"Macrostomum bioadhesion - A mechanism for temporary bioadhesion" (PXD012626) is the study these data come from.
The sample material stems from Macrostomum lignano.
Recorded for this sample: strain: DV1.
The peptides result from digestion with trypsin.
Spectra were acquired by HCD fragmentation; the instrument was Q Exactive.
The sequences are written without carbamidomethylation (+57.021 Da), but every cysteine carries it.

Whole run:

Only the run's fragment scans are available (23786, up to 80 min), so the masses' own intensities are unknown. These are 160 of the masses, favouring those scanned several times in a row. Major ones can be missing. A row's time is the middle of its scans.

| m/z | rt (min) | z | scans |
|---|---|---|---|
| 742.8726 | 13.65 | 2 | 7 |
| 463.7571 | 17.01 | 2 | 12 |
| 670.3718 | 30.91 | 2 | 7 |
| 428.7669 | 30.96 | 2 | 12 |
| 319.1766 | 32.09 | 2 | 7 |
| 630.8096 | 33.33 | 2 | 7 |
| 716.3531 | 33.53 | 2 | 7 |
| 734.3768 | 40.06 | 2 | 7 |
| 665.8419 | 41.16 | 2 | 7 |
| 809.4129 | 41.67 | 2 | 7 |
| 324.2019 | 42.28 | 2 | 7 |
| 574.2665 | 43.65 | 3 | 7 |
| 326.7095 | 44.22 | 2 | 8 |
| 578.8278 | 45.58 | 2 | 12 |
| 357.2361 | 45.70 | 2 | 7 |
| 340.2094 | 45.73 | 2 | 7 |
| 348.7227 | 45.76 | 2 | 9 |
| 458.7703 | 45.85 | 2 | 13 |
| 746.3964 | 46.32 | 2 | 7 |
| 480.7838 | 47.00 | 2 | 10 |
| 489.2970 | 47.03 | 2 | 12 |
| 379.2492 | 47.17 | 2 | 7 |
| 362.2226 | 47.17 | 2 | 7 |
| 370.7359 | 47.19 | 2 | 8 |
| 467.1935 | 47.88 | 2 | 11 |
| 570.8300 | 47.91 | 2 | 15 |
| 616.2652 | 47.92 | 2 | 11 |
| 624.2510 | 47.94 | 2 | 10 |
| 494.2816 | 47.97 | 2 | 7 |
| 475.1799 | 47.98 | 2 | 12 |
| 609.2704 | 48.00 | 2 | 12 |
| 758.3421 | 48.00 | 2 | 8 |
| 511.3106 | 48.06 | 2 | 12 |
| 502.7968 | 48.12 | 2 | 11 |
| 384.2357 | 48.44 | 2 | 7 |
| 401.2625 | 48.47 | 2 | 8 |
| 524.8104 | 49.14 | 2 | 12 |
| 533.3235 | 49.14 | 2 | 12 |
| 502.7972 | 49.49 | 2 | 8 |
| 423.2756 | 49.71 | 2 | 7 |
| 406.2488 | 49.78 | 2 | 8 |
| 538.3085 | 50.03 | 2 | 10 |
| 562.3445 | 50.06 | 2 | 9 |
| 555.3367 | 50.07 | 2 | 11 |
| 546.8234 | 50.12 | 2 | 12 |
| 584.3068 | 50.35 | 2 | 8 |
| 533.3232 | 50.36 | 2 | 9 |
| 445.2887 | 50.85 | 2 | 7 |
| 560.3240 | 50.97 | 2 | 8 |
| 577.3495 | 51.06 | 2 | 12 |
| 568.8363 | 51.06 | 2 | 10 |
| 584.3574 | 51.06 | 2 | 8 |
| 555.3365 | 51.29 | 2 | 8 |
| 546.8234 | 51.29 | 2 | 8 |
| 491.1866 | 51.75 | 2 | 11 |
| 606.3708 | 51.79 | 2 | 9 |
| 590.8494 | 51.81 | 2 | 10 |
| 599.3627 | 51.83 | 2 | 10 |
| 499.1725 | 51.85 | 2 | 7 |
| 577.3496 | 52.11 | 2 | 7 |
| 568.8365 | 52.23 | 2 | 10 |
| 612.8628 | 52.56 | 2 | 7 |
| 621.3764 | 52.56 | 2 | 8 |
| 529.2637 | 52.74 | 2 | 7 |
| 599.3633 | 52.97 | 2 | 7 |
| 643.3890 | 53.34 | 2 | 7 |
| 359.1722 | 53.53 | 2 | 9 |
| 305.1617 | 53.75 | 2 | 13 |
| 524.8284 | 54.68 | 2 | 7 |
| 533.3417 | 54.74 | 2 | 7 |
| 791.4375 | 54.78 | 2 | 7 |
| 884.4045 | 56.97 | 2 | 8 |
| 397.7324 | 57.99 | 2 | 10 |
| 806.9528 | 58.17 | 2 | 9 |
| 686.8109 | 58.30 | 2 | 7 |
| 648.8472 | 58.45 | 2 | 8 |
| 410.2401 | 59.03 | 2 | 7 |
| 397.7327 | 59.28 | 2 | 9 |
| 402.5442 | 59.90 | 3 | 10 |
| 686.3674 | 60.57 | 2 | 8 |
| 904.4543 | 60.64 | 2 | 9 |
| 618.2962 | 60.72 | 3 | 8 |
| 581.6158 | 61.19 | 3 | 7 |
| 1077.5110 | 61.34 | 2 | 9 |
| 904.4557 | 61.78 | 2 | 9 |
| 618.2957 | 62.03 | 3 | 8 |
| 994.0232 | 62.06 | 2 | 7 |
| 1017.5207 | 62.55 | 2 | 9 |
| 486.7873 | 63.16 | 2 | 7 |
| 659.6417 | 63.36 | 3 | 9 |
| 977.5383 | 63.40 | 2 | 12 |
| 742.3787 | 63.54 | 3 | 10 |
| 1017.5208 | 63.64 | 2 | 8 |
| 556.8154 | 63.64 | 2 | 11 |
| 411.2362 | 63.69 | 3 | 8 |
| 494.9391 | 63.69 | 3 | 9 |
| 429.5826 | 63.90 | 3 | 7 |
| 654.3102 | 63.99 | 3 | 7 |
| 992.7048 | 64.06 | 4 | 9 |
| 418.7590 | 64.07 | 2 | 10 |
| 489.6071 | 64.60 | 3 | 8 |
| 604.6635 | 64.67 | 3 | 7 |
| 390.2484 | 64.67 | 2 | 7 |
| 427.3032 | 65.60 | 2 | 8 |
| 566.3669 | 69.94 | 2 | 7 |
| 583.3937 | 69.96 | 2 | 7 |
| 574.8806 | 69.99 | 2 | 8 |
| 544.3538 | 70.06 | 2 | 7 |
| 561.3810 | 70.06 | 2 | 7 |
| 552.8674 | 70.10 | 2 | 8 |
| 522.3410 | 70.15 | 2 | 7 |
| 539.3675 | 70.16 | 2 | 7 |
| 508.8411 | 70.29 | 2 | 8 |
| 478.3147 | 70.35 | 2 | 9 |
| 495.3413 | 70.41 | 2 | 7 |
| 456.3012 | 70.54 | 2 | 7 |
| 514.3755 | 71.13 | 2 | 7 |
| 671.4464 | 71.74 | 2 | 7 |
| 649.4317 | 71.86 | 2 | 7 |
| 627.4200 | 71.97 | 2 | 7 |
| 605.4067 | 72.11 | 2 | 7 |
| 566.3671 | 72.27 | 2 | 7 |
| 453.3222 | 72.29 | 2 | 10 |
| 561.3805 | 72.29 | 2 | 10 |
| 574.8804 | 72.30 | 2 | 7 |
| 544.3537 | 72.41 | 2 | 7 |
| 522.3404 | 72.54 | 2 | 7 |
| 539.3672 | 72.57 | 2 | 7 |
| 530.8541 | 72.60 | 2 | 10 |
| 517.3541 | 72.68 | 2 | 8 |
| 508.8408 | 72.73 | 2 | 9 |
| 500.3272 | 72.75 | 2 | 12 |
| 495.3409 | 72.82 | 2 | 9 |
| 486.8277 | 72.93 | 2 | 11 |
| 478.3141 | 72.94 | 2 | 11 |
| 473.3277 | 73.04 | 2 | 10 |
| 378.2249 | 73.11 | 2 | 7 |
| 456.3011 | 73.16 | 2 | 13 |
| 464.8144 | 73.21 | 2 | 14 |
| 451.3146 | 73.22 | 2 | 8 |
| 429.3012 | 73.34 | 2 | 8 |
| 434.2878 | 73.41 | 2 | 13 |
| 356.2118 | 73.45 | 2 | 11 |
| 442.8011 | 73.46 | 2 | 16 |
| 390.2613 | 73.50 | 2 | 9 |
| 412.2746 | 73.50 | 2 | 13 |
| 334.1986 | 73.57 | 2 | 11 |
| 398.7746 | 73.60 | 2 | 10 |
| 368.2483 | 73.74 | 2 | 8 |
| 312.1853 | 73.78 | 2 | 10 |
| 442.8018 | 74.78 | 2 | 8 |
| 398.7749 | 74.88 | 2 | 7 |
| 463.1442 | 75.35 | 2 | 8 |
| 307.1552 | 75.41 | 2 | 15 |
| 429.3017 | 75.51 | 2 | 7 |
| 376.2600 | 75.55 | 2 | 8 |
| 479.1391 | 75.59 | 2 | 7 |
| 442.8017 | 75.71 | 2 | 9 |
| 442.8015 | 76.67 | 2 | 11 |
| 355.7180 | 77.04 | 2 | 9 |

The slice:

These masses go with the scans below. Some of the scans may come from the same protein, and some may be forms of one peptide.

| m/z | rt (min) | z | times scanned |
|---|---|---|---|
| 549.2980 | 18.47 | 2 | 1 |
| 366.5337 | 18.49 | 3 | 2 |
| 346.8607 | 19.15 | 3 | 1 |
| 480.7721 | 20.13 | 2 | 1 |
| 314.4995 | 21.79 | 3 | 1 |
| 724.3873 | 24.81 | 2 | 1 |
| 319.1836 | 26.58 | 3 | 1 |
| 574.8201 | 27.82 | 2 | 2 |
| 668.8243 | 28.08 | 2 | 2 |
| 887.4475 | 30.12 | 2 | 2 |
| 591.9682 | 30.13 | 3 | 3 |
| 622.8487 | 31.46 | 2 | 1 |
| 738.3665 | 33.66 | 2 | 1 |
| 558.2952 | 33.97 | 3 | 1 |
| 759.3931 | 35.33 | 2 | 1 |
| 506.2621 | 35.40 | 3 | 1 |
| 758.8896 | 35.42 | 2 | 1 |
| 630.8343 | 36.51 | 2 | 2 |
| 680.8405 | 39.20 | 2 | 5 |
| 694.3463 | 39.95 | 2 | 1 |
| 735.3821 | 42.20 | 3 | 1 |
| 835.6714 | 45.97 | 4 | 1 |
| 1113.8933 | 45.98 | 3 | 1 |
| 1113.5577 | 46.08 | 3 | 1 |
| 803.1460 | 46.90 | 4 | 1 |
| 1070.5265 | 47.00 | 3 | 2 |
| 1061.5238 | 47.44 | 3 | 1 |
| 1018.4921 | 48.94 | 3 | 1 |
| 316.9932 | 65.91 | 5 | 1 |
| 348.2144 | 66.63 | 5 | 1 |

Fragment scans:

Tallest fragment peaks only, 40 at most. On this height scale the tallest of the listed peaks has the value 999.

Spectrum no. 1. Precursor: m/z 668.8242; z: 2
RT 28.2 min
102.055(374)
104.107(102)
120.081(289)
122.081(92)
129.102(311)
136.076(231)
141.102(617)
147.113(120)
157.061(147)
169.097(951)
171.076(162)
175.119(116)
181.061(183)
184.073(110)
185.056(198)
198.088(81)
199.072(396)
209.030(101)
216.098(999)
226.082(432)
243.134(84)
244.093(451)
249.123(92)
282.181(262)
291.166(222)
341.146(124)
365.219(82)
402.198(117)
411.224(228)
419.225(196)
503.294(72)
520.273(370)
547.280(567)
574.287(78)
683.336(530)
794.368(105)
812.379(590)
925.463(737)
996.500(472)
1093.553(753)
Possible sequences:
  NEPALEYTQGSK 99%
Source protein: Uncharacterized protein (BOX15_Mlig018145g1, A0A267FBR3)
Peak assignments: 216.098 = a2, 169.097 = internal-PA, 1093.553 = y10, 925.463 = y8, 141.102 = internal-PA-CO, 812.379 = y7, 547.280 = y10++, 683.336 = y6, 996.500 = y9, 244.093 = b2, 226.082 = b2-H2O, 102.055 = imm. E, 520.273 = y5, 129.102 = y1-H2O, 282.181 = internal-PAL, 136.076 = imm. Y, 411.224 = internal-EPAL, 291.166 = y3, 419.225 = y4, 341.146 = b3, 147.113 = y1, 402.198 = y4-NH3, 794.368 = y7-H2O, 243.134 = internal-LE, 574.287 = internal-PALEY

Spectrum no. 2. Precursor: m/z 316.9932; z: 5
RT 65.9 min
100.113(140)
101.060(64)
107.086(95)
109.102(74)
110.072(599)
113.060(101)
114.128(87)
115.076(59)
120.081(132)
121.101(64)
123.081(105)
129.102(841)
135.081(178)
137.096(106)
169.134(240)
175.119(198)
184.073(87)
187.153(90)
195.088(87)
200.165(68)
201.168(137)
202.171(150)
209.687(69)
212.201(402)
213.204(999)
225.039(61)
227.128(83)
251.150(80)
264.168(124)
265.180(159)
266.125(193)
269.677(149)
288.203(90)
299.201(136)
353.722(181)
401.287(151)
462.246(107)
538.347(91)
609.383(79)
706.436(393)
Possible sequences:
  ATKPVAGHLPAHLIR 90%
Source protein: Uncharacterized protein (BOX15_Mlig018145g1, A0A267FBR3)
Peak assignments: 110.072 = imm. H, 706.436 = y6, 175.119 = y1, 266.125 = internal-AGH, 353.722 = y6++, 401.287 = y3, 269.677 = y4++, 462.246 = internal-PVAGH, 538.347 = y4, 288.203 = y2, 609.383 = y5

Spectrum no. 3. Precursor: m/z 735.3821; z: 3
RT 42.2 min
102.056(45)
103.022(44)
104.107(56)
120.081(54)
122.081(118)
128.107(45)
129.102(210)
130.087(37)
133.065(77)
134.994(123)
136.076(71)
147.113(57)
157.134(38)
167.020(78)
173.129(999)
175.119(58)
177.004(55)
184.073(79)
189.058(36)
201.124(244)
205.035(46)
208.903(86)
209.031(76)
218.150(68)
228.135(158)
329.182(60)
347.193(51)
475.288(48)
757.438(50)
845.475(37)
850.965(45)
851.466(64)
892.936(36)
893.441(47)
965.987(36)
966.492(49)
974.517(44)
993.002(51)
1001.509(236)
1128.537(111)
Possible sequences:
  SIADDERINTLEEQLKEAK via the M+2 peak 90%
  SIADEERVNTLEEQLKEAK via the M+2 peak 10%
The fragments do not clearly separate these candidates.
Source protein: a variant or close relative of Tropomyosin (A0A1I8HY95)
Peak assignments (top candidate): 173.129 = a2, 201.124 = b2, 1001.509 = y17++, 129.102 = y1-H2O, 228.135 = internal-IN, 218.150 = y2, 851.466 = y14++ M+1, 329.182 = y3-H2O, 147.113 = y1, 993.002 = b17++, 347.193 = y3, 966.492 = y16++ M+1, 475.288 = y4, 102.056 = imm. E, 850.965 = y14++, 974.517 = y8, 845.475 = y7, 130.087 = y1-NH3, 965.987 = y16++

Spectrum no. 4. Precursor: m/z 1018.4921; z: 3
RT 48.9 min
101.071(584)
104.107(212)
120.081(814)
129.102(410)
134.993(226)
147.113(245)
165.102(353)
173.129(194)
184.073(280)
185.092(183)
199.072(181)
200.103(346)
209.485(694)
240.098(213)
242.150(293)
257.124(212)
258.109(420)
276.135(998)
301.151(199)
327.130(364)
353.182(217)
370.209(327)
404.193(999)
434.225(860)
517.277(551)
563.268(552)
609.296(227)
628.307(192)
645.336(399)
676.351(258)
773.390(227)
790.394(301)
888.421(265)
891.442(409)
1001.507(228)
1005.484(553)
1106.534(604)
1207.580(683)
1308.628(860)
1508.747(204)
Possible sequences:
  FQQLQQDLDTAQESLTTTNTNLEGTEK 99%
Source protein: Tropomyosin (A0A1I8HY95)
Peak assignments: 404.193 = b3, 276.135 = b2, 434.225 = y4, 1308.628 = y12, 120.081 = imm. F, 1207.580 = y11, 1106.534 = y10, 101.071 = imm. Q, 1005.484 = y9, 563.268 = y5, 517.277 = b4, 258.109 = internal-QE, 129.102 = y1-H2O, 891.442 = y8, 645.336 = b5, 200.103 = internal-AQ, 370.209 = internal-QQL, 790.394 = y7, 242.150 = internal-QL, 888.421 = b7, 676.351 = y6, 147.113 = y1, 1001.507 = b8, 773.390 = b6, 240.098 = internal-QE-H2O, 257.124 = internal-QQ, 1508.747 = y14, 301.151 = internal-TAQ, 628.307 = b5-NH3

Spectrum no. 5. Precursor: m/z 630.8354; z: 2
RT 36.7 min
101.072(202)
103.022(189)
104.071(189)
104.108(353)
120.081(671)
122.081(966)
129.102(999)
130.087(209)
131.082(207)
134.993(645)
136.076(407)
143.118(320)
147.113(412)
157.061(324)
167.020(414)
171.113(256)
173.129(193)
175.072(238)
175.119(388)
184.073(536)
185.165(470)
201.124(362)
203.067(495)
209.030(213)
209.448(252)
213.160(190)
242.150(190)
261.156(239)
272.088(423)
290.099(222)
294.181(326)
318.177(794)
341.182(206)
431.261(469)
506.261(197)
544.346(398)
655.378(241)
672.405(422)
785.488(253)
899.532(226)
Possible sequences:
  SDSANLQLLGGGK via the M+1 peak 99%
Source protein: Uncharacterized protein (BOX15_Mlig018145g1, A0A267FBR3)
Peak assignments: 129.102 = y1-H2O, 318.177 = y4, 203.067 = b2, 431.261 = y5, 272.088 = b3-H2O, 672.405 = y7, 147.113 = y1, 544.346 = y6, 785.488 = y8, 655.378 = y7-NH3, 261.156 = y3, 175.072 = a2, 899.532 = y9, 290.099 = b3, 130.087 = y1-NH3, 101.072 = imm. Q

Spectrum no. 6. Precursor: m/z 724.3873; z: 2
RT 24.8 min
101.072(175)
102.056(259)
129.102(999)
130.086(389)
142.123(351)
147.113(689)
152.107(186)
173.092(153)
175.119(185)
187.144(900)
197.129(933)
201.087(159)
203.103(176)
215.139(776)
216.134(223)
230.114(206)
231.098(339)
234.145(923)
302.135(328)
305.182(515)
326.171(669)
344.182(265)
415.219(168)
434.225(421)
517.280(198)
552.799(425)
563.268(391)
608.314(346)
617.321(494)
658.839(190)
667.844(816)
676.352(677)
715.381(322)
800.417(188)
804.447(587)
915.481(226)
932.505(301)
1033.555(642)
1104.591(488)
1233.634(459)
Possible sequences:
  LTEATQKLEEASK 99%
Source protein: a variant or close relative of Tropomyosin (A0A1I8HY95)
Peak assignments: 129.102 = y1-H2O, 197.129 = b2-H2O, 234.145 = y2, 187.144 = a2, 667.844 = y12++, 215.139 = b2, 147.113 = y1, 676.352 = y6, 326.171 = b3-H2O, 1033.555 = y9, 804.447 = y7, 305.182 = y3, 617.321 = y11++, 1104.591 = y10, 1233.634 = y11, 552.799 = y10++, 434.225 = y4, 563.268 = y5, 130.086 = y1-NH3, 608.314 = y11-H2O++, 231.098 = internal-TE, 302.135 = internal-TEA, 715.381 = precursor-H2O++, 932.505 = y8, 344.182 = b3, 102.056 = imm. E, 915.481 = y8-NH3, 216.134 = y2-H2O, 230.114 = internal-TQ, 517.280 = y9++, 658.839 = y12-H2O++, 203.103 = internal-TE-CO, 101.072 = imm. Q, 415.219 = b4, 201.087 = internal-EA, 173.092 = internal-AT

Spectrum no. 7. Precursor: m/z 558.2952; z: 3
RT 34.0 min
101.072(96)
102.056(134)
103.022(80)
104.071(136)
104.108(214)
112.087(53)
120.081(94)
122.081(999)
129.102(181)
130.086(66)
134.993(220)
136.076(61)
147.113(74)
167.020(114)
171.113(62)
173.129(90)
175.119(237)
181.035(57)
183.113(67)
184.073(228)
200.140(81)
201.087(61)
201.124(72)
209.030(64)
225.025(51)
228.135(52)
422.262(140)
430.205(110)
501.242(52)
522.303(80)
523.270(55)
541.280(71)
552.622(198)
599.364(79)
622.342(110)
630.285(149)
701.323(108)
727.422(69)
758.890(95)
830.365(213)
Possible sequences:
  RASDAEAEVQALTRR 99%
Source protein: Tropomyosin (A0A1I8HY95)
Peak assignments: 175.119 = y1, 830.365 = b8, 552.622 = precursor-NH3+++, 630.285 = b6, 422.262 = y7++, 102.056 = imm. E, 622.342 = y11++, 430.205 = b4, 701.323 = b7, 101.072 = imm. Q, 758.890 = y14++, 522.303 = y9++, 599.364 = y5-NH3, 727.422 = y6-NH3, 112.087 = imm. R-NH3, 501.242 = b5

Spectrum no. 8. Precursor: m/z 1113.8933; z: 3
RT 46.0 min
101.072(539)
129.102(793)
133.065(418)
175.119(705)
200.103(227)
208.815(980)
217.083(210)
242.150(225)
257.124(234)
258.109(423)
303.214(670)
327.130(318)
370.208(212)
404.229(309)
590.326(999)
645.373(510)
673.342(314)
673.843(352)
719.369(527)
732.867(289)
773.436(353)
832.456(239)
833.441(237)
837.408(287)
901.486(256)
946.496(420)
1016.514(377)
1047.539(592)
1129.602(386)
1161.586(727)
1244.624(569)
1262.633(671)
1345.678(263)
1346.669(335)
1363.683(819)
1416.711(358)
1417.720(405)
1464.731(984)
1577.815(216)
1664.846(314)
Possible sequences:
  KFQQLQQDLDTAQESLTTTNTNLEGTEKR via the M+2 peak 99%
Source protein: Tropomyosin (A0A1I8HY95)
Peak assignments: 590.326 = y5, 1464.731 = y13, 1363.683 = y12, 1161.586 = y10, 175.119 = y1, 1262.633 = y11, 303.214 = y2, 1047.539 = y9, 1244.624 = b10, 101.072 = imm. Q, 719.369 = y6, 645.373 = b5, 258.109 = internal-QE, 946.496 = y8, 1417.720 = b12 M+1, 1129.602 = b9, 1016.514 = b8, 1416.711 = b12, 773.436 = b6, 673.843 = b11++ M+1, 673.342 = b11++, 1664.846 = y15, 404.229 = b3, 732.867 = y13++, 837.408 = b14++, 1345.678 = b11, 901.486 = b7, 832.456 = y7, 257.124 = internal-QQ, 200.103 = internal-AQ, 242.150 = internal-QL, 1577.815 = y14, 370.208 = internal-QQL, 217.083 = internal-DT

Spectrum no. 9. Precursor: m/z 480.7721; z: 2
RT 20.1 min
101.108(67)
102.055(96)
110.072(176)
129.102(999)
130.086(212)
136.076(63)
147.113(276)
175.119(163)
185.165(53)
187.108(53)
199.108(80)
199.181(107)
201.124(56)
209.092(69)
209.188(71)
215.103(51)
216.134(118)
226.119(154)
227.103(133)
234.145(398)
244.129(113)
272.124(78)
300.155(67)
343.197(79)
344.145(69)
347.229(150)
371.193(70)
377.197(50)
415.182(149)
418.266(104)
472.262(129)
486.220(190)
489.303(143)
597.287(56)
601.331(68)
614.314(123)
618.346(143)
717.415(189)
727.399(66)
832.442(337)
Possible sequences:
  KDVEAALSK 99%
Source protein: Uncharacterized protein (BOX15_Mlig018145g1, A0A267FBR3)
Peak assignments: 129.102 = y1-H2O, 234.145 = y2, 832.442 = y8, 147.113 = y1, 130.086 = y1-NH3, 717.415 = y7, 226.119 = b2-H2O, 347.229 = y3, 415.182 = internal-DVEA, 618.346 = y6, 489.303 = y5, 227.103 = b2-NH3, 472.262 = precursor-NH3++, 614.314 = b6, 216.134 = a2, 244.129 = b2, 418.266 = y4, 102.055 = imm. E, 343.197 = b3, 272.124 = internal-EAA, 371.193 = internal-VEAA, 344.145 = internal-DVE, 101.108 = a1, 300.155 = internal-VEA, 727.399 = b7, 201.124 = y4-NH3++, 597.287 = b6-NH3, 187.108 = internal-DV-CO, 215.103 = internal-DV

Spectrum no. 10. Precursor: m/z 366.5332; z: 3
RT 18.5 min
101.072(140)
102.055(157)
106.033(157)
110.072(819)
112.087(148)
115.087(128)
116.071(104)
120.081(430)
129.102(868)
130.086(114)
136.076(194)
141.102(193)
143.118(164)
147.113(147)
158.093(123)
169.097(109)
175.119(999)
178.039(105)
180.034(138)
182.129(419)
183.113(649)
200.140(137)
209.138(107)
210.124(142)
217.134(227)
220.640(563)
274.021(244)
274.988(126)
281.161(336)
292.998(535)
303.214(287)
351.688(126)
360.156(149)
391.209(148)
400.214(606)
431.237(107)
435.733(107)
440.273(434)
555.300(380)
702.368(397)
Possible sequences:
  QVAPFDHKR 99%
Source protein: Uncharacterized protein (BOX15_Mlig018145g1, A0A267FBR3)
Peak assignments: 175.119 = y1, 110.072 = imm. H, 400.214 = y6++, 220.640 = y3++, 440.273 = y3, 120.081 = imm. F, 702.368 = y5, 555.300 = y4, 281.161 = b3-H2O, 303.214 = y2, 141.102 = internal-AP-CO, 360.156 = internal-PFD, 112.087 = imm. R-NH3, 391.209 = y6-H2O++, 210.124 = b2-H2O, 101.072 = a1, 200.140 = a2, 351.688 = y5++, 158.093 = y1-NH3, 169.097 = internal-AP, 435.733 = y7++

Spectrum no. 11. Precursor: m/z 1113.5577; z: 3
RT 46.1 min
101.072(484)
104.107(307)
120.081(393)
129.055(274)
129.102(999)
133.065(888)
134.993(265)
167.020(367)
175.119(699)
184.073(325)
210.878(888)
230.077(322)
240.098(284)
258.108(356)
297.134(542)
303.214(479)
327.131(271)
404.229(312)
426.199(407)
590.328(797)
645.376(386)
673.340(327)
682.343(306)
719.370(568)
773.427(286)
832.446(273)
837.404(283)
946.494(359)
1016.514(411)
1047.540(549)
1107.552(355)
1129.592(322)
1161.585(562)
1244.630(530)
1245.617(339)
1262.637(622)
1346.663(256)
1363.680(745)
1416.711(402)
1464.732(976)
Possible sequences:
  KFQQLQQDLDTAQESLTTTNTNLEGTEKR via the M+1 peak 99%
Source protein: Tropomyosin (A0A1I8HY95)
Peak assignments: 1464.732 = y13, 590.328 = y5, 1363.680 = y12, 175.119 = y1, 1262.637 = y11, 719.370 = y6, 1161.585 = y10, 1047.540 = y9, 1244.630 = b10, 101.072 = imm. Q, 303.214 = y2, 1016.514 = b8, 1416.711 = b12, 120.081 = imm. F, 645.376 = b5, 946.494 = y8, 258.108 = internal-QE, 1107.552 = precursor-NH3+++, 1245.617 = y11-NH3, 673.340 = b11++, 1129.592 = b9, 404.229 = b3, 682.343 = y12++, 773.427 = b6, 240.098 = internal-QE-H2O, 837.404 = b14++, 832.446 = y7, 1346.663 = y12-NH3

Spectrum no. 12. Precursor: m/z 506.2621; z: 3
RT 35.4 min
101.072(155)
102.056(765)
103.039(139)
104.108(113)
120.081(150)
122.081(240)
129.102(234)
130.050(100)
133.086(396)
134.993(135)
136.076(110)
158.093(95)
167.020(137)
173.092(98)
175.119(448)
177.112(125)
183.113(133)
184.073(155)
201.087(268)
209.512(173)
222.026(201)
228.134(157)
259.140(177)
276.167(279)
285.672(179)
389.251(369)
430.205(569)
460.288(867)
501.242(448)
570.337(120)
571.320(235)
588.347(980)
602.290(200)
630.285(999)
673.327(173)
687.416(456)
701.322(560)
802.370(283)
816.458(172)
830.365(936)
Against scan 7, the neutral mass is about 156.10 Da lighter. The peaks in common include scan 7's b4, b5, b6, b7, b8 and y1.
Possible sequences:
  RASDAEAEVQALTR 99%
Source protein: Tropomyosin (A0A1I8HY95)
Peak assignments: 630.285 = b6, 588.347 = y5, 830.365 = b8, 460.288 = y4, 102.056 = imm. E, 430.205 = b4, 701.322 = b7, 687.416 = y6, 175.119 = y1, 501.242 = b5, 389.251 = y3, 802.370 = a8, 276.167 = y2, 201.087 = internal-AE, 571.320 = y5-NH3, 602.290 = a6, 285.672 = y5-H2O++, 259.140 = y2-NH3, 673.327 = a7, 816.458 = y7, 228.134 = internal-VQ, 101.072 = imm. Q, 570.337 = y5-H2O, 173.092 = internal-AE-CO, 158.093 = b3++

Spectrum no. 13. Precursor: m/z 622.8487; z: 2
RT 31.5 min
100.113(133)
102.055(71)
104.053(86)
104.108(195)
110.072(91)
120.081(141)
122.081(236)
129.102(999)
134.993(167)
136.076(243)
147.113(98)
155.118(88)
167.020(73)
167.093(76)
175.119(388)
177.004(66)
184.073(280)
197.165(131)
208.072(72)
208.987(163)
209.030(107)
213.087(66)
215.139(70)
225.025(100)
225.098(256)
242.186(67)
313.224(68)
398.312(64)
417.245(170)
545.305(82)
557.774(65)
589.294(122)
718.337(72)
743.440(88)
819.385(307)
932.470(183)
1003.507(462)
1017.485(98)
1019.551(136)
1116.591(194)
Possible sequences:
  KLAITEGDLER 99%
Source protein: a variant or close relative of Tropomyosin (A0A1I8HY95)
Peak assignments: 1003.507 = y9, 175.119 = y1, 819.385 = y7, 1116.591 = y10, 932.470 = y8, 417.245 = y3, 589.294 = y5, 718.337 = y6, 102.055 = imm. E, 313.224 = b3, 242.186 = b2

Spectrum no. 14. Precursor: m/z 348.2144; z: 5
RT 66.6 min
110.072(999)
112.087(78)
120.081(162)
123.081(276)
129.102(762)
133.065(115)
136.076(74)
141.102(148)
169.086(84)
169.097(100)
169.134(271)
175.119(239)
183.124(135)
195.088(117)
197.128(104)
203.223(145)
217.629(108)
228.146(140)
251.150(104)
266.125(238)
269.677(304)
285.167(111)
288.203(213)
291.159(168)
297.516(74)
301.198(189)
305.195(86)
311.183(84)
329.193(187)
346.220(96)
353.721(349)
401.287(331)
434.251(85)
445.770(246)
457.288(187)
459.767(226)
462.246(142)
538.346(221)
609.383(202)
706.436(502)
Relative to scan 2, the neutral mass is about 156.11 Da heavier. The peaks in common include that scan's y1, y2, y3, y4, y4++, y5, y6 and y6++.
Possible sequences:
  RATKPVAGHLPAHLIR 99%
Source protein: Uncharacterized protein (BOX15_Mlig018145g1, A0A267FBR3)
Peak assignments: 110.072 = imm. H, 706.436 = y6, 353.721 = y6++, 401.287 = y3, 269.677 = y4++, 169.134 = internal-PV-CO, 175.119 = y1, 266.125 = internal-AGH, 459.767 = b9++, 538.346 = y4, 288.203 = y2, 609.383 = y5, 301.198 = a3, 329.193 = b3, 457.288 = b4, 141.102 = internal-PA-CO, 462.246 = internal-PVAGH, 228.146 = b2, 195.088 = internal-GH, 197.128 = internal-PV, 251.150 = internal-HL, 169.097 = internal-PA, 305.195 = y5++, 311.183 = b3-H2O, 112.087 = imm. R-NH3

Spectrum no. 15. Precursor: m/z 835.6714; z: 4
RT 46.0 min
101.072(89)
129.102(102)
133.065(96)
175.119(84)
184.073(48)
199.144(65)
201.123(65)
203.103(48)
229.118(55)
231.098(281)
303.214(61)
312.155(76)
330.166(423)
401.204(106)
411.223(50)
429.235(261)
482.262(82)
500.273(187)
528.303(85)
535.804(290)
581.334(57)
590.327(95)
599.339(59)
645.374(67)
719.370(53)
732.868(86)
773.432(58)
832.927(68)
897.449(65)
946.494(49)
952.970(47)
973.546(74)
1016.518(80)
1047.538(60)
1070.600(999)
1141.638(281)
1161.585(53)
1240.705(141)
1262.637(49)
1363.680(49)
Possible sequences:
  KFQQLQQDLDTAQESLTTTNTNLEGTEKR via the M+2 peak 98%
Source protein: Tropomyosin (A0A1I8HY95)
Peak assignments: 330.166 = internal-LDT, 401.204 = internal-LDTA, 590.327 = y5, 101.072 = imm. Q, 732.868 = y13++, 175.119 = y1, 1016.518 = b8, 312.155 = internal-LDT-H2O, 832.927 = y15++, 645.374 = b5, 897.449 = y16++, 303.214 = y2, 1047.538 = y9, 773.432 = b6, 719.370 = y6, 1161.585 = y10, 946.494 = y8, 1262.637 = y11, 1363.680 = y12, 952.970 = y17-NH3++

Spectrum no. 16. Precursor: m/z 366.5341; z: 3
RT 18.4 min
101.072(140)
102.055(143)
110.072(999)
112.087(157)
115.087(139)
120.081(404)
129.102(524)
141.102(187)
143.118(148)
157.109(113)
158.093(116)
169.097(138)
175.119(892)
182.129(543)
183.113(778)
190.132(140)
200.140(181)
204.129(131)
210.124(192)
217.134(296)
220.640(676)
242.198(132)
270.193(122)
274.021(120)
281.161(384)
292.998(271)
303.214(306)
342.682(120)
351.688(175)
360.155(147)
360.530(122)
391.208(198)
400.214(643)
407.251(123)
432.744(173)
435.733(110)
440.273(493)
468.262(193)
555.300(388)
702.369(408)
The same precursor as scan 10 and at about the same time. The peaks in common include scan 10's y2, y3, y3++, y4, y5, y5++, y6++ and y7++.
Possible sequences:
  QVAPFDHKR 99%
Source protein: Uncharacterized protein (BOX15_Mlig018145g1, A0A267FBR3)
Peak assignments: 110.072 = imm. H, 175.119 = y1, 220.640 = y3++, 400.214 = y6++, 440.273 = y3, 702.369 = y5, 120.081 = imm. F, 555.300 = y4, 281.161 = b3-H2O, 303.214 = y2, 391.208 = y6-H2O++, 210.124 = b2-H2O, 141.102 = internal-AP-CO, 200.140 = a2, 351.688 = y5++, 112.087 = imm. R-NH3, 360.155 = internal-PFD, 101.072 = a1, 169.097 = internal-AP, 360.530 = precursor-H2O+++, 342.682 = y5-H2O++, 158.093 = y1-NH3, 157.109 = y1-H2O, 435.733 = y7++

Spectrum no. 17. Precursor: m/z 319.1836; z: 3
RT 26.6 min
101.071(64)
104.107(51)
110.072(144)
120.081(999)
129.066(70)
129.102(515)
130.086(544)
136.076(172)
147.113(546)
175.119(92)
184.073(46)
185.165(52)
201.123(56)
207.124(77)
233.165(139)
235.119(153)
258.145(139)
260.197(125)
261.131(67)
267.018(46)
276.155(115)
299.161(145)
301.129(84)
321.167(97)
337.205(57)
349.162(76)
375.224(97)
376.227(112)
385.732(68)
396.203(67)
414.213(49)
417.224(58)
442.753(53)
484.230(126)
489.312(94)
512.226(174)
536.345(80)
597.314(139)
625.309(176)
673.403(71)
Possible sequences:
  AGGPHYLLK 99%
Source protein: Uncharacterized protein (BOX15_Mlig018145g1, A0A267FBR3)
Peak assignments: 147.113 = y1, 130.086 = y1-NH3, 129.102 = y1-H2O, 136.076 = imm. Y, 110.072 = imm. H, 260.197 = y2, 536.345 = y4, 349.162 = internal-GGPH, 673.403 = y5, 129.066 = b2, 385.732 = y6++, 101.071 = a2, 337.205 = y5++, 442.753 = y8++, 414.213 = internal-HYL

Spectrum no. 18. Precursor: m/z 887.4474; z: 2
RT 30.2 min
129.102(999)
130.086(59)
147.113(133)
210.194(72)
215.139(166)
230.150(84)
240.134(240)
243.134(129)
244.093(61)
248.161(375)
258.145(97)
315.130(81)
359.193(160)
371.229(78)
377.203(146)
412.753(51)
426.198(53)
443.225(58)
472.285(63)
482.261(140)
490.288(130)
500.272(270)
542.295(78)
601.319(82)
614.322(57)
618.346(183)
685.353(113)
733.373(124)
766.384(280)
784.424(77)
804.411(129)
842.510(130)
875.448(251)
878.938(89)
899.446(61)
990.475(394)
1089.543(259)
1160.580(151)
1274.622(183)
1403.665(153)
Possible sequences:
  LEKENAVDAADQLETK 99%
Source protein: Tropomyosin (A0A1I8HY95)
Peak assignments: 129.102 = y1-H2O, 990.475 = y9, 248.161 = y2, 766.384 = y14++, 500.272 = b4, 1089.543 = y10, 875.448 = y8, 240.134 = internal-EK-H2O, 618.346 = y5, 1274.622 = y12, 215.139 = a2, 359.193 = y3-H2O, 1403.665 = y13, 1160.580 = y11, 377.203 = y3, 482.261 = b4-H2O, 147.113 = y1, 490.288 = y4, 804.411 = y7, 243.134 = b2, 733.373 = y6, 685.353 = b6, 258.145 = internal-EK, 878.938 = precursor-NH3++, 230.150 = y2-H2O, 601.319 = y5-NH3, 315.130 = internal-ENA, 371.229 = b3, 784.424 = b7, 899.446 = b8, 244.093 = internal-EN, 130.086 = y1-NH3, 443.225 = internal-KENA

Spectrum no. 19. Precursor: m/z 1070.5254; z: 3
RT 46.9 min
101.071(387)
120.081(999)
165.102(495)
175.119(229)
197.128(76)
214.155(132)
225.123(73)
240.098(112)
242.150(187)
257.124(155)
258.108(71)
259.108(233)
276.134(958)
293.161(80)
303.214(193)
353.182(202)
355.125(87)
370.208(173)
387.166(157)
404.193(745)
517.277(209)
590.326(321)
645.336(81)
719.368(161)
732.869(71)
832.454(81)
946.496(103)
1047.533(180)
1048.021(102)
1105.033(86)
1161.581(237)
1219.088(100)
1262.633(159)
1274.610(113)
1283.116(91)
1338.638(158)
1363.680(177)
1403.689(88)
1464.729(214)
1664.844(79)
Compared with scan 4, this peptide measures about 156.10 Da heavier. The peaks in common include scan 4's b2, b3, b4 and b5. Shifted by that mass: scan 4's y1 to 303.214 (y2 here), y4 to 590.326 (y5 here), y5 to 719.368 (y6 here), y6 to 832.454 (y7 here), y7 to 946.496 (y8 here).
Possible sequences:
  FQQLQQDLDTAQESLTTTNTNLEGTEKR 99%
Source protein: Tropomyosin (A0A1I8HY95)
Peak assignments: 120.081 = imm. F, 276.134 = b2, 404.193 = b3, 101.071 = imm. Q, 590.326 = y5, 1161.581 = y10, 259.108 = b2-NH3, 175.119 = y1, 1464.729 = y13, 517.277 = b4, 303.214 = y2, 242.150 = internal-QL, 1363.680 = y12, 370.208 = internal-QQL, 719.368 = y6, 1262.633 = y11, 1338.638 = y24-NH3++, 387.166 = b3-NH3, 257.124 = internal-QQ, 214.155 = internal-QL-CO, 1274.610 = y23-NH3++, 240.098 = internal-QE-H2O, 946.496 = y8, 1219.088 = y22++, 1283.116 = y23++, 1403.689 = y25++, 1105.033 = y20++, 645.336 = b5, 832.454 = y7, 1664.844 = y15, 258.108 = internal-QE, 732.869 = y13++

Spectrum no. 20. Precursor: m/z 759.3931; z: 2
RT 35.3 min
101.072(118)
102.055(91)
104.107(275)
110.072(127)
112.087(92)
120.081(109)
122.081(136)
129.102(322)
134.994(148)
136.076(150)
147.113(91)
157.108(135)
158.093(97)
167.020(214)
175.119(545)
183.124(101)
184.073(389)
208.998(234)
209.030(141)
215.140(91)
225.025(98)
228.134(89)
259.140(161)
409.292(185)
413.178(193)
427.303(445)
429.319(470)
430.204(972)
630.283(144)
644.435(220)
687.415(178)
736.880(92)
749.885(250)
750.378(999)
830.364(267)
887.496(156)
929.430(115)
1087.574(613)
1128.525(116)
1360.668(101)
Possible sequences:
  RASDAEAEVQALTR via the M+1 peak 99%
Source protein: Tropomyosin (A0A1I8HY95)
Peak assignments: 750.378 = precursor-NH3++, 430.204 = b4, 1087.574 = y10, 175.119 = y1, 830.364 = b8, 749.885 = precursor-H2O++, 413.178 = b4-NH3, 687.415 = y6, 259.140 = y2-NH3, 887.496 = y8, 630.283 = b6, 157.108 = y1-H2O, 101.072 = imm. Q, 1128.525 = b11, 929.430 = b9, 1360.668 = y13, 158.093 = y1-NH3, 112.087 = imm. R-NH3, 102.055 = imm. E, 215.140 = internal-LT, 228.134 = internal-VQ

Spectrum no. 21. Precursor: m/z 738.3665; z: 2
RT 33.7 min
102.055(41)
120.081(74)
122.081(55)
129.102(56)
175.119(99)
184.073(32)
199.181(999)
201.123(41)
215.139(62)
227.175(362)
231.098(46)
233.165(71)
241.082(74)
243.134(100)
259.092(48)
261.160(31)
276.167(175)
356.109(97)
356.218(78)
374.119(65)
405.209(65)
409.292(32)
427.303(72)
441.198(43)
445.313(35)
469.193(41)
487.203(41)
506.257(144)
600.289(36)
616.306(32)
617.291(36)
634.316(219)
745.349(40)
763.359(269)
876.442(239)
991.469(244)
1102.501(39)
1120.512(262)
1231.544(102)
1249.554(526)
Possible sequences:
  LIEEDLEQTETR 99%
Source protein: a variant or close relative of Tropomyosin (A0A1I8HY95)
Peak assignments: 199.181 = a2, 1249.554 = y10, 227.175 = b2, 763.359 = y6, 1120.512 = y9, 991.469 = y8, 876.442 = y7, 634.316 = y5, 276.167 = y2, 506.257 = y4, 1231.544 = y10-H2O, 243.134 = internal-IE, 175.119 = y1, 356.109 = internal-EED-H2O, 356.218 = b3, 241.082 = internal-EE-H2O, 374.119 = internal-EED, 405.209 = y3, 215.139 = internal-IE-CO, 259.092 = internal-EE, 231.098 = internal-TE, 102.055 = imm. E, 487.203 = internal-IEED, 745.349 = y6-H2O, 1102.501 = y9-H2O, 600.289 = b5, 617.291 = y5-NH3, 616.306 = y5-H2O

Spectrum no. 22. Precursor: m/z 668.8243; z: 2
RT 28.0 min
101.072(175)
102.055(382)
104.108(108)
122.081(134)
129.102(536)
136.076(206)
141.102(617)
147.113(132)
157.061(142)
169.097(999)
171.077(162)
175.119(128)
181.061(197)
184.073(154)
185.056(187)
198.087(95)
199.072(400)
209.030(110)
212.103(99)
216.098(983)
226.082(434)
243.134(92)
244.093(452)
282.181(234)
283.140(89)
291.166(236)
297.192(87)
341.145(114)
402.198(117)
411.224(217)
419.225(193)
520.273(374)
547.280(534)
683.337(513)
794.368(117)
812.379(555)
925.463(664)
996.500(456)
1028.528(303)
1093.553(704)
Same precursor as scan 1 and at about the same time. Shared peaks include that scan's y4, y5, y6, y7, y8, y9, y10 and y10++.
Possible sequences:
  NEPALEYTQGSK 99%
Source protein: Uncharacterized protein (BOX15_Mlig018145g1, A0A267FBR3)
Peak assignments: 169.097 = internal-PA, 216.098 = a2, 1093.553 = y10, 925.463 = y8, 141.102 = internal-PA-CO, 812.379 = y7, 129.102 = y1-H2O, 547.280 = y10++, 683.337 = y6, 996.500 = y9, 244.093 = b2, 226.082 = b2-H2O, 102.055 = imm. E, 520.273 = y5, 291.166 = y3, 282.181 = internal-PAL, 411.224 = internal-EPAL, 136.076 = imm. Y, 419.225 = y4, 101.072 = imm. Q, 147.113 = y1, 402.198 = y4-NH3, 794.368 = y7-H2O, 341.145 = b3, 243.134 = internal-LE

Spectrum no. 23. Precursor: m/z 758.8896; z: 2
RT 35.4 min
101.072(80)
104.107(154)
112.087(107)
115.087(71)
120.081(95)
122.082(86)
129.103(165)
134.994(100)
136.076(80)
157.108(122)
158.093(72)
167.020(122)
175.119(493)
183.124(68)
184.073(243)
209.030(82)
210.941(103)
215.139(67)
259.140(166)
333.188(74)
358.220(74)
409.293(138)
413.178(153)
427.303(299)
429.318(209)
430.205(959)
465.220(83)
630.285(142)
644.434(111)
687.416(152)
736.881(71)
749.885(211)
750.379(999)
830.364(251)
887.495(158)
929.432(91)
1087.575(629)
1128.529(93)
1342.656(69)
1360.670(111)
The same neutral mass as scan 12, at another charge and at about the same time. The peaks in common include that scan's b4, b6, b8, y1 and y6.
Possible sequences:
  RASDAEAEVQALTR 99%
Source protein: Tropomyosin (A0A1I8HY95)
Peak assignments: 750.379 = precursor-NH3++, 430.205 = b4, 1087.575 = y10, 175.119 = y1, 830.364 = b8, 749.885 = precursor-H2O++, 259.140 = y2-NH3, 887.495 = y8, 413.178 = b4-NH3, 687.416 = y6, 630.285 = b6, 157.108 = y1-H2O, 1360.670 = y13, 112.087 = imm. R-NH3, 1128.529 = b11, 929.432 = b9, 465.220 = b9++, 101.072 = imm. Q, 158.093 = y1-NH3, 1342.656 = b13, 215.139 = internal-LT

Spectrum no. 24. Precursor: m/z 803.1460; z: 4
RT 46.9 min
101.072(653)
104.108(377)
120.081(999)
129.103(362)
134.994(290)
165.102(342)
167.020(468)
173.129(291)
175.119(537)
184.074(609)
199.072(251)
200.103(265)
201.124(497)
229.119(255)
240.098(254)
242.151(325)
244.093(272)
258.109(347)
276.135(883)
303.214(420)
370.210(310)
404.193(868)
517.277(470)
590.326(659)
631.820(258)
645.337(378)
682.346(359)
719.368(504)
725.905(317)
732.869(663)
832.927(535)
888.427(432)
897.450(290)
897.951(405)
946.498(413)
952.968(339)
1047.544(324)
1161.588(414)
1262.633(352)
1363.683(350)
The same neutral mass as scan 19, at another charge and at about the same time. Shared peaks include that scan's y2, y5, y6, y8, y10, y11, y12 and y13++.
Possible sequences:
  FQQLQQDLDTAQESLTTTNTNLEGTEKR 99%
Source protein: Tropomyosin (A0A1I8HY95)
Peak assignments: 120.081 = imm. F, 276.135 = b2, 404.193 = b3, 732.869 = y13++, 590.326 = y5, 101.072 = imm. Q, 175.119 = y1, 832.927 = y15++, 719.368 = y6, 201.124 = internal-SL, 517.277 = b4, 888.427 = b7, 303.214 = y2, 1161.588 = y10, 946.498 = y8, 897.951 = y16++ M+1, 645.337 = b5, 682.346 = y12++, 1262.633 = y11, 1363.683 = y12, 258.109 = internal-QE, 952.968 = y17-NH3++, 242.151 = internal-QL, 1047.544 = y9, 370.210 = internal-QQL, 173.129 = internal-SL-CO, 897.450 = y16++, 244.093 = internal-QD, 200.103 = internal-AQ, 631.820 = y11++, 229.119 = internal-DL, 240.098 = internal-QE-H2O

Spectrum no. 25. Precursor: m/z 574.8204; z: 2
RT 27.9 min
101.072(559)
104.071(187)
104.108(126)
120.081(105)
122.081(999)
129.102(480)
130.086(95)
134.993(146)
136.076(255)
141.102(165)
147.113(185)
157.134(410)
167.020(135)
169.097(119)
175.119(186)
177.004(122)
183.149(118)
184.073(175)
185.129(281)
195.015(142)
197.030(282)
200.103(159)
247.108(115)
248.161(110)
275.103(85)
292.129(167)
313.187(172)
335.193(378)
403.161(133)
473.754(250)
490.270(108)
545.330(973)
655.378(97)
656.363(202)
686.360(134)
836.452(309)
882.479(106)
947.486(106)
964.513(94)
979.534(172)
Possible sequences:
  LAQYQPISTK 99%
Source protein: Uncharacterized protein (BOX15_Mlig018145g1, A0A267FBR3)
Peak assignments: 545.330 = y5, 101.072 = imm. Q, 129.102 = y1-H2O, 157.134 = a2, 335.193 = y3, 836.452 = y7, 185.129 = b2, 136.076 = imm. Y, 473.754 = y8-H2O++, 656.363 = y6-NH3, 147.113 = y1, 313.187 = b3, 292.129 = internal-QY, 200.103 = internal-AQ, 248.161 = y2, 947.486 = y8-NH3, 655.378 = y6-H2O, 130.086 = y1-NH3, 964.513 = y8

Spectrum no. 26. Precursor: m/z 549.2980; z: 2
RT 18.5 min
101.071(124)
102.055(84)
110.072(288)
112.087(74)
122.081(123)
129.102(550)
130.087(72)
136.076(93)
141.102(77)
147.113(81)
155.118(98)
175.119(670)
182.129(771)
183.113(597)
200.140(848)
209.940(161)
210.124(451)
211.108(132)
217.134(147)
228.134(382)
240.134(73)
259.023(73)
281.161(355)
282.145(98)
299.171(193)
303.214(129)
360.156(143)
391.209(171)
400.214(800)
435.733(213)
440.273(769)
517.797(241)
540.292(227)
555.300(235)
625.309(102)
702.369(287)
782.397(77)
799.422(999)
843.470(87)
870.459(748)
Same neutral mass as scan 16, at another charge and at about the same time. Recurring here: that scan's y1, y2, y3, y4, y5, y6++ and y7++.
Possible sequences:
  QVAPFDHKR 99%
Source protein: Uncharacterized protein (BOX15_Mlig018145g1, A0A267FBR3)
Peak assignments: 799.422 = y6, 200.140 = a2, 400.214 = y6++, 440.273 = y3, 870.459 = y7, 175.119 = y1, 210.124 = b2-H2O, 228.134 = b2, 281.161 = b3-H2O, 110.072 = imm. H, 702.369 = y5, 555.300 = y4, 540.292 = precursor-H2O++, 435.733 = y7++, 299.171 = b3, 391.209 = y6-H2O++, 360.156 = internal-PFD, 211.108 = b2-NH3, 303.214 = y2, 101.071 = a1, 625.309 = internal-PFDHK, 282.145 = b3-NH3, 782.397 = y6-NH3, 112.087 = imm. R-NH3

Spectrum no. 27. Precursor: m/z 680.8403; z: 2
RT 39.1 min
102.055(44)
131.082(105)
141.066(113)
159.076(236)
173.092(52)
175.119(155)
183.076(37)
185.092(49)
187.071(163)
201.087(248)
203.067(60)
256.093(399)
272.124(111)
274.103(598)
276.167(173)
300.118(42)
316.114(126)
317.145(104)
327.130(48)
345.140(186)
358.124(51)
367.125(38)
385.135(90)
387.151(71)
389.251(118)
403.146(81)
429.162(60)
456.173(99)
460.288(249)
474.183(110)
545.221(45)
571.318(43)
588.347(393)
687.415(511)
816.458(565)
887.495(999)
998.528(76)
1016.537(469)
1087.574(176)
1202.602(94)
Against scan 12, the neutral mass is about 156.10 Da lighter. Recurring here: scan 12's y1, y2, y3, y4, y5, y6 and y7. Moved by the same mass: that scan's b4 to 274.103 (b3 here), b5 to 345.140 (b4 here), b6 to 474.183 (b5 here), b7 to 545.221 (b6 here).
Possible sequences:
  ASDAEAEVQALTR 99%
Source protein: Tropomyosin (A0A1I8HY95)
Peak assignments: 887.495 = y8, 274.103 = b3, 816.458 = y7, 687.415 = y6, 1016.537 = y9, 256.093 = b3-H2O, 588.347 = y5, 460.288 = y4, 201.087 = internal-AE, 159.076 = b2, 345.140 = b4, 1087.574 = y10, 276.167 = y2, 187.071 = internal-DA, 175.119 = y1, 316.114 = internal-DAE, 389.251 = y3, 141.066 = b2-H2O, 272.124 = internal-AEA, 474.183 = b5, 131.082 = a2, 317.145 = a4, 456.173 = b5-H2O, 1202.602 = y11, 403.146 = internal-SDAE, 998.528 = y9-H2O, 387.151 = internal-DAEA, 203.067 = internal-SD, 173.092 = internal-AE-CO, 327.130 = b4-H2O, 545.221 = b6, 102.055 = imm. E, 571.318 = y5-NH3, 183.076 = internal-AE-H2O

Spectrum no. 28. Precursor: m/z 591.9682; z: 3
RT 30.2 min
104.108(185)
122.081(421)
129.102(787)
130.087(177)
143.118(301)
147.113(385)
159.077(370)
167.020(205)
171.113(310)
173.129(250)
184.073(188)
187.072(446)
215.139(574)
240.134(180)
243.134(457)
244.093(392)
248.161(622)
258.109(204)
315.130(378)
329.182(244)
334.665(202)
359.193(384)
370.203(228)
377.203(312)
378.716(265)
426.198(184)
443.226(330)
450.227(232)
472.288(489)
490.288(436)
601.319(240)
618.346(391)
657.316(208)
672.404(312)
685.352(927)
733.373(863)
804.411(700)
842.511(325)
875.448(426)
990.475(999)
The same neutral mass as scan 18, in a different charge state and at about the same time. Shared peaks include that scan's y2, y3, y4, y5, y6, y7, y8 and y9.
Possible sequences:
  LEKENAVDAADQLETK 99%
Source protein: Tropomyosin (A0A1I8HY95)
Peak assignments: 990.475 = y9, 685.352 = b6, 733.373 = y6, 129.102 = y1-H2O, 804.411 = y7, 248.161 = y2, 215.139 = a2, 243.134 = b2, 187.072 = internal-DA, 490.288 = y4, 875.448 = y8, 244.093 = internal-EN, 618.346 = y5, 147.113 = y1, 359.193 = y3-H2O, 315.130 = internal-ENA, 159.077 = internal-DA-CO, 443.226 = internal-KENA, 377.203 = y3, 171.113 = internal-AV, 143.118 = internal-AV-CO, 601.319 = y5-NH3, 450.227 = b8++, 258.109 = internal-DAA, 334.665 = b6-NH3++, 130.087 = y1-NH3

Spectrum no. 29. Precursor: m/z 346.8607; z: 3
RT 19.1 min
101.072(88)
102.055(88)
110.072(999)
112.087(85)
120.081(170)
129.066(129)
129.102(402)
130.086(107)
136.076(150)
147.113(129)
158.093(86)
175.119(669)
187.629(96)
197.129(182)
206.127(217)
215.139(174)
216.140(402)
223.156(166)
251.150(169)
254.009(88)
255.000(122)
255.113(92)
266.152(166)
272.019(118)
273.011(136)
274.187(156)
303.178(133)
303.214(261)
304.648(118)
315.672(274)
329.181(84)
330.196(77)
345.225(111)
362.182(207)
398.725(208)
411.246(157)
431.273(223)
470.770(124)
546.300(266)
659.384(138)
Possible sequences:
  EIHLDGAKR 99%
Source protein: Uncharacterized protein (BOX15_Mlig018145g1, A0A267FBR3)
Peak assignments: 110.072 = imm. H, 175.119 = y1, 216.140 = y4++, 546.300 = y5, 303.214 = y2, 431.273 = y4, 398.725 = y7++, 362.182 = b3-H2O, 215.139 = a2, 251.150 = internal-IH, 223.156 = internal-IH-CO, 266.152 = y7+++, 659.384 = y6, 129.066 = internal-GA, 187.629 = y3++, 101.072 = internal-GA-CO, 102.055 = a1, 158.093 = y1-NH3, 112.087 = imm. R-NH3, 330.196 = y6++

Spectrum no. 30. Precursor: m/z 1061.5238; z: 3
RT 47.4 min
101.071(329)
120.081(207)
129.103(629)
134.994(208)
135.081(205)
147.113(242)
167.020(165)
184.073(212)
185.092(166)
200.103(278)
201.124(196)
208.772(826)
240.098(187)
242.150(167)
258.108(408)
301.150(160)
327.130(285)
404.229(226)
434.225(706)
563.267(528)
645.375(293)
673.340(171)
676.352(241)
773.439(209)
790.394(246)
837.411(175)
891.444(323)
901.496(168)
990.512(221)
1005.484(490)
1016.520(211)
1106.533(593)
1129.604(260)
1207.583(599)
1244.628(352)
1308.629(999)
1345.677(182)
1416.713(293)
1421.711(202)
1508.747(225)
Possible sequences:
  KFQQLQQDLDTAQESLTTTNTNLEGTEK via the M+1 peak 99%
Source protein: Tropomyosin (A0A1I8HY95)
Peak assignments: 1308.629 = y12, 434.225 = y4, 129.103 = y1-H2O, 1207.583 = y11, 1106.533 = y10, 563.267 = y5, 1005.484 = y9, 258.108 = internal-QE, 1244.628 = b10, 101.071 = imm. Q, 891.444 = y8, 645.375 = b5, 1416.713 = b12, 200.103 = internal-AQ, 1129.604 = b9, 790.394 = y7, 147.113 = y1, 676.352 = y6, 404.229 = b3, 1508.747 = y14, 1016.520 = b8, 120.081 = imm. F, 1421.711 = y13, 201.124 = internal-SL, 240.098 = internal-QE-H2O, 1345.677 = b11, 837.411 = b14++, 673.340 = b11++, 901.496 = b7, 242.150 = internal-QL, 301.150 = internal-TAQ

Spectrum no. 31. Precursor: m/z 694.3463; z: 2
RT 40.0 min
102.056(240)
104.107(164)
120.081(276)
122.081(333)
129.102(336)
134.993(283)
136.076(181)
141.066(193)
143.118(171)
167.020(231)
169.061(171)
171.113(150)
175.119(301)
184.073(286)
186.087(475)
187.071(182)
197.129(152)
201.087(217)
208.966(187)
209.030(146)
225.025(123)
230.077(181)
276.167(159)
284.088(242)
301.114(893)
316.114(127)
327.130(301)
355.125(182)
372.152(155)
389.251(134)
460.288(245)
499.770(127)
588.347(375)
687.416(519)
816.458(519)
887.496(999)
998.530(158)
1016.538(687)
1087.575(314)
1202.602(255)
Possible sequences:
  ANDAEAEVQALTR 99%
Source protein: a variant or close relative of Tropomyosin (A0A1I8HY95)
Peak assignments: 887.496 = y8, 301.114 = b3, 1016.538 = y9, 687.416 = y6, 816.458 = y7, 186.087 = b2, 588.347 = y5, 1087.575 = y10, 175.119 = y1, 1202.602 = y11, 460.288 = y4, 284.088 = b3-NH3, 102.056 = imm. E, 201.087 = internal-AE, 187.071 = internal-DA, 355.125 = b4-NH3, 230.077 = internal-ND, 169.061 = b2-NH3, 276.167 = y2, 998.530 = y9-H2O, 372.152 = b4, 389.251 = y3, 316.114 = internal-DAE, 499.770 = y9-H2O++

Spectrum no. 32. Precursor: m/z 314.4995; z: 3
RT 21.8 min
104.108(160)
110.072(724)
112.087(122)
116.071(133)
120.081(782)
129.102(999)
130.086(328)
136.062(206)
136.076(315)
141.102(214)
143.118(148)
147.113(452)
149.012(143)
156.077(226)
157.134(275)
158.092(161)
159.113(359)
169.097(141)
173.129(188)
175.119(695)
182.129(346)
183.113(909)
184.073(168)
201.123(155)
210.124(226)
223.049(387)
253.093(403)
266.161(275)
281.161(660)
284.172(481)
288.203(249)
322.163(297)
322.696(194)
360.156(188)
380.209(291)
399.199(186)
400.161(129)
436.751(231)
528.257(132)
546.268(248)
Compared with scan 10, the neutral mass is about 156.10 Da lighter. Shifted by that mass, divided by the ion's charge: that scan's y2 to 147.113 (y1 here), y3 to 284.172 (y2 here), y4 to 399.199 (y3 here), y5 to 546.268 (y4 here), y6++ to 322.163 (y5++ here).
Possible sequences:
  QVAPFDHK 99%
Source protein: Uncharacterized protein (BOX15_Mlig018145g1, A0A267FBR3)
Peak assignments: 129.102 = y1-H2O, 120.081 = imm. F, 110.072 = imm. H, 281.161 = b3-H2O, 284.172 = y2, 147.113 = y1, 130.086 = y1-NH3, 322.163 = y5++, 266.161 = y2-H2O, 546.268 = y4, 210.124 = b2-H2O, 360.156 = internal-PFD, 399.199 = y3, 528.257 = y4-H2O, 400.161 = internal-FDH

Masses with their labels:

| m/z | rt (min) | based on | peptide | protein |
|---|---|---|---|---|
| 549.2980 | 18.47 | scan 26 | QVAPFDHKR | Uncharacterized protein (A0A267FBR3) |
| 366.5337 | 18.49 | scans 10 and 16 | QVAPFDHKR | Uncharacterized protein (A0A267FBR3) |
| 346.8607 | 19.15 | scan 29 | EIHLDGAKR | Uncharacterized protein (A0A267FBR3) |
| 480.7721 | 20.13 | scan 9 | KDVEAALSK | Uncharacterized protein (A0A267FBR3) |
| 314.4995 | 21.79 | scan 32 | QVAPFDHK | Uncharacterized protein (A0A267FBR3) |
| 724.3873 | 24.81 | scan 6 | LTEATQKLEEASK | a variant or close relative of Tropomyosin (A0A1I8HY95) |
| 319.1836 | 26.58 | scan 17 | AGGPHYLLK | Uncharacterized protein (A0A267FBR3) |
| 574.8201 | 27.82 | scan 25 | LAQYQPISTK | Uncharacterized protein (A0A267FBR3) |
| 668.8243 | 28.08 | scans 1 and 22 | NEPALEYTQGSK | Uncharacterized protein (A0A267FBR3) |
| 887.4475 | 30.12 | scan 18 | LEKENAVDAADQLETK | Tropomyosin (A0A1I8HY95) |
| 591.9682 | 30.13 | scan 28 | LEKENAVDAADQLETK | Tropomyosin (A0A1I8HY95) |
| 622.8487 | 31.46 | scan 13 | KLAITEGDLER | a variant or close relative of Tropomyosin (A0A1I8HY95) |
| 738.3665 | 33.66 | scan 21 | LIEEDLEQTETR | a variant or close relative of Tropomyosin (A0A1I8HY95) |
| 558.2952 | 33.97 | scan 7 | RASDAEAEVQALTRR | Tropomyosin (A0A1I8HY95) |
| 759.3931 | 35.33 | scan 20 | RASDAEAEVQALTR via the M+1 peak | Tropomyosin (A0A1I8HY95) |
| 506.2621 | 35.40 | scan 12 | RASDAEAEVQALTR | Tropomyosin (A0A1I8HY95) |
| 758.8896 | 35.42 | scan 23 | RASDAEAEVQALTR | Tropomyosin (A0A1I8HY95) |
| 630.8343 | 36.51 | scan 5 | SDSANLQLLGGGK via the M+1 peak | Uncharacterized protein (A0A267FBR3) |
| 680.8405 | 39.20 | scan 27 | ASDAEAEVQALTR | Tropomyosin (A0A1I8HY95) |
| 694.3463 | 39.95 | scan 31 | ANDAEAEVQALTR | a variant or close relative of Tropomyosin (A0A1I8HY95) |
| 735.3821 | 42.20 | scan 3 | SIADDERINTLEEQLKEAK via the M+2 peak | a variant or close relative of Tropomyosin (A0A1I8HY95) |
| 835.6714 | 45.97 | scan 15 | KFQQLQQDLDTAQESLTTTNTNLEGTEKR via the M+2 peak | Tropomyosin (A0A1I8HY95) |
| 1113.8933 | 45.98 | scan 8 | KFQQLQQDLDTAQESLTTTNTNLEGTEKR via the M+2 peak | Tropomyosin (A0A1I8HY95) |
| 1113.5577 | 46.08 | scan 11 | KFQQLQQDLDTAQESLTTTNTNLEGTEKR via the M+1 peak | Tropomyosin (A0A1I8HY95) |
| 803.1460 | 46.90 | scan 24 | FQQLQQDLDTAQESLTTTNTNLEGTEKR | Tropomyosin (A0A1I8HY95) |
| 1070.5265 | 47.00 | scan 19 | FQQLQQDLDTAQESLTTTNTNLEGTEKR | Tropomyosin (A0A1I8HY95) |
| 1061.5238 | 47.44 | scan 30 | KFQQLQQDLDTAQESLTTTNTNLEGTEK via the M+1 peak | Tropomyosin (A0A1I8HY95) |
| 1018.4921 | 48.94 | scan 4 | FQQLQQDLDTAQESLTTTNTNLEGTEK | Tropomyosin (A0A1I8HY95) |
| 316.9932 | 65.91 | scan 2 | ATKPVAGHLPAHLIR | Uncharacterized protein (A0A267FBR3) |
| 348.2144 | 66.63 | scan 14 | RATKPVAGHLPAHLIR | Uncharacterized protein (A0A267FBR3) |

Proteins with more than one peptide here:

- Scans 1, 2, 5, 9, 10, 14, 16, 17, 22, 25, 26, 29 and 32: 10 peptides of Uncharacterized protein (BOX15_Mlig018145g1, A0A267FBR3). These scans cover residues 42-53, 56-64, 81-98, 189-198, 419-431, 543-551 and 560-575 of its 575 residues.
- Scans 3, 4, 6, 7, 8, 11, 12, 13, 15, 18, 19, 20, 21, 23, 24, 27, 28, 30 and 31: 13 peptides of Tropomyosin (A0A1I8HY95) or of its close relatives.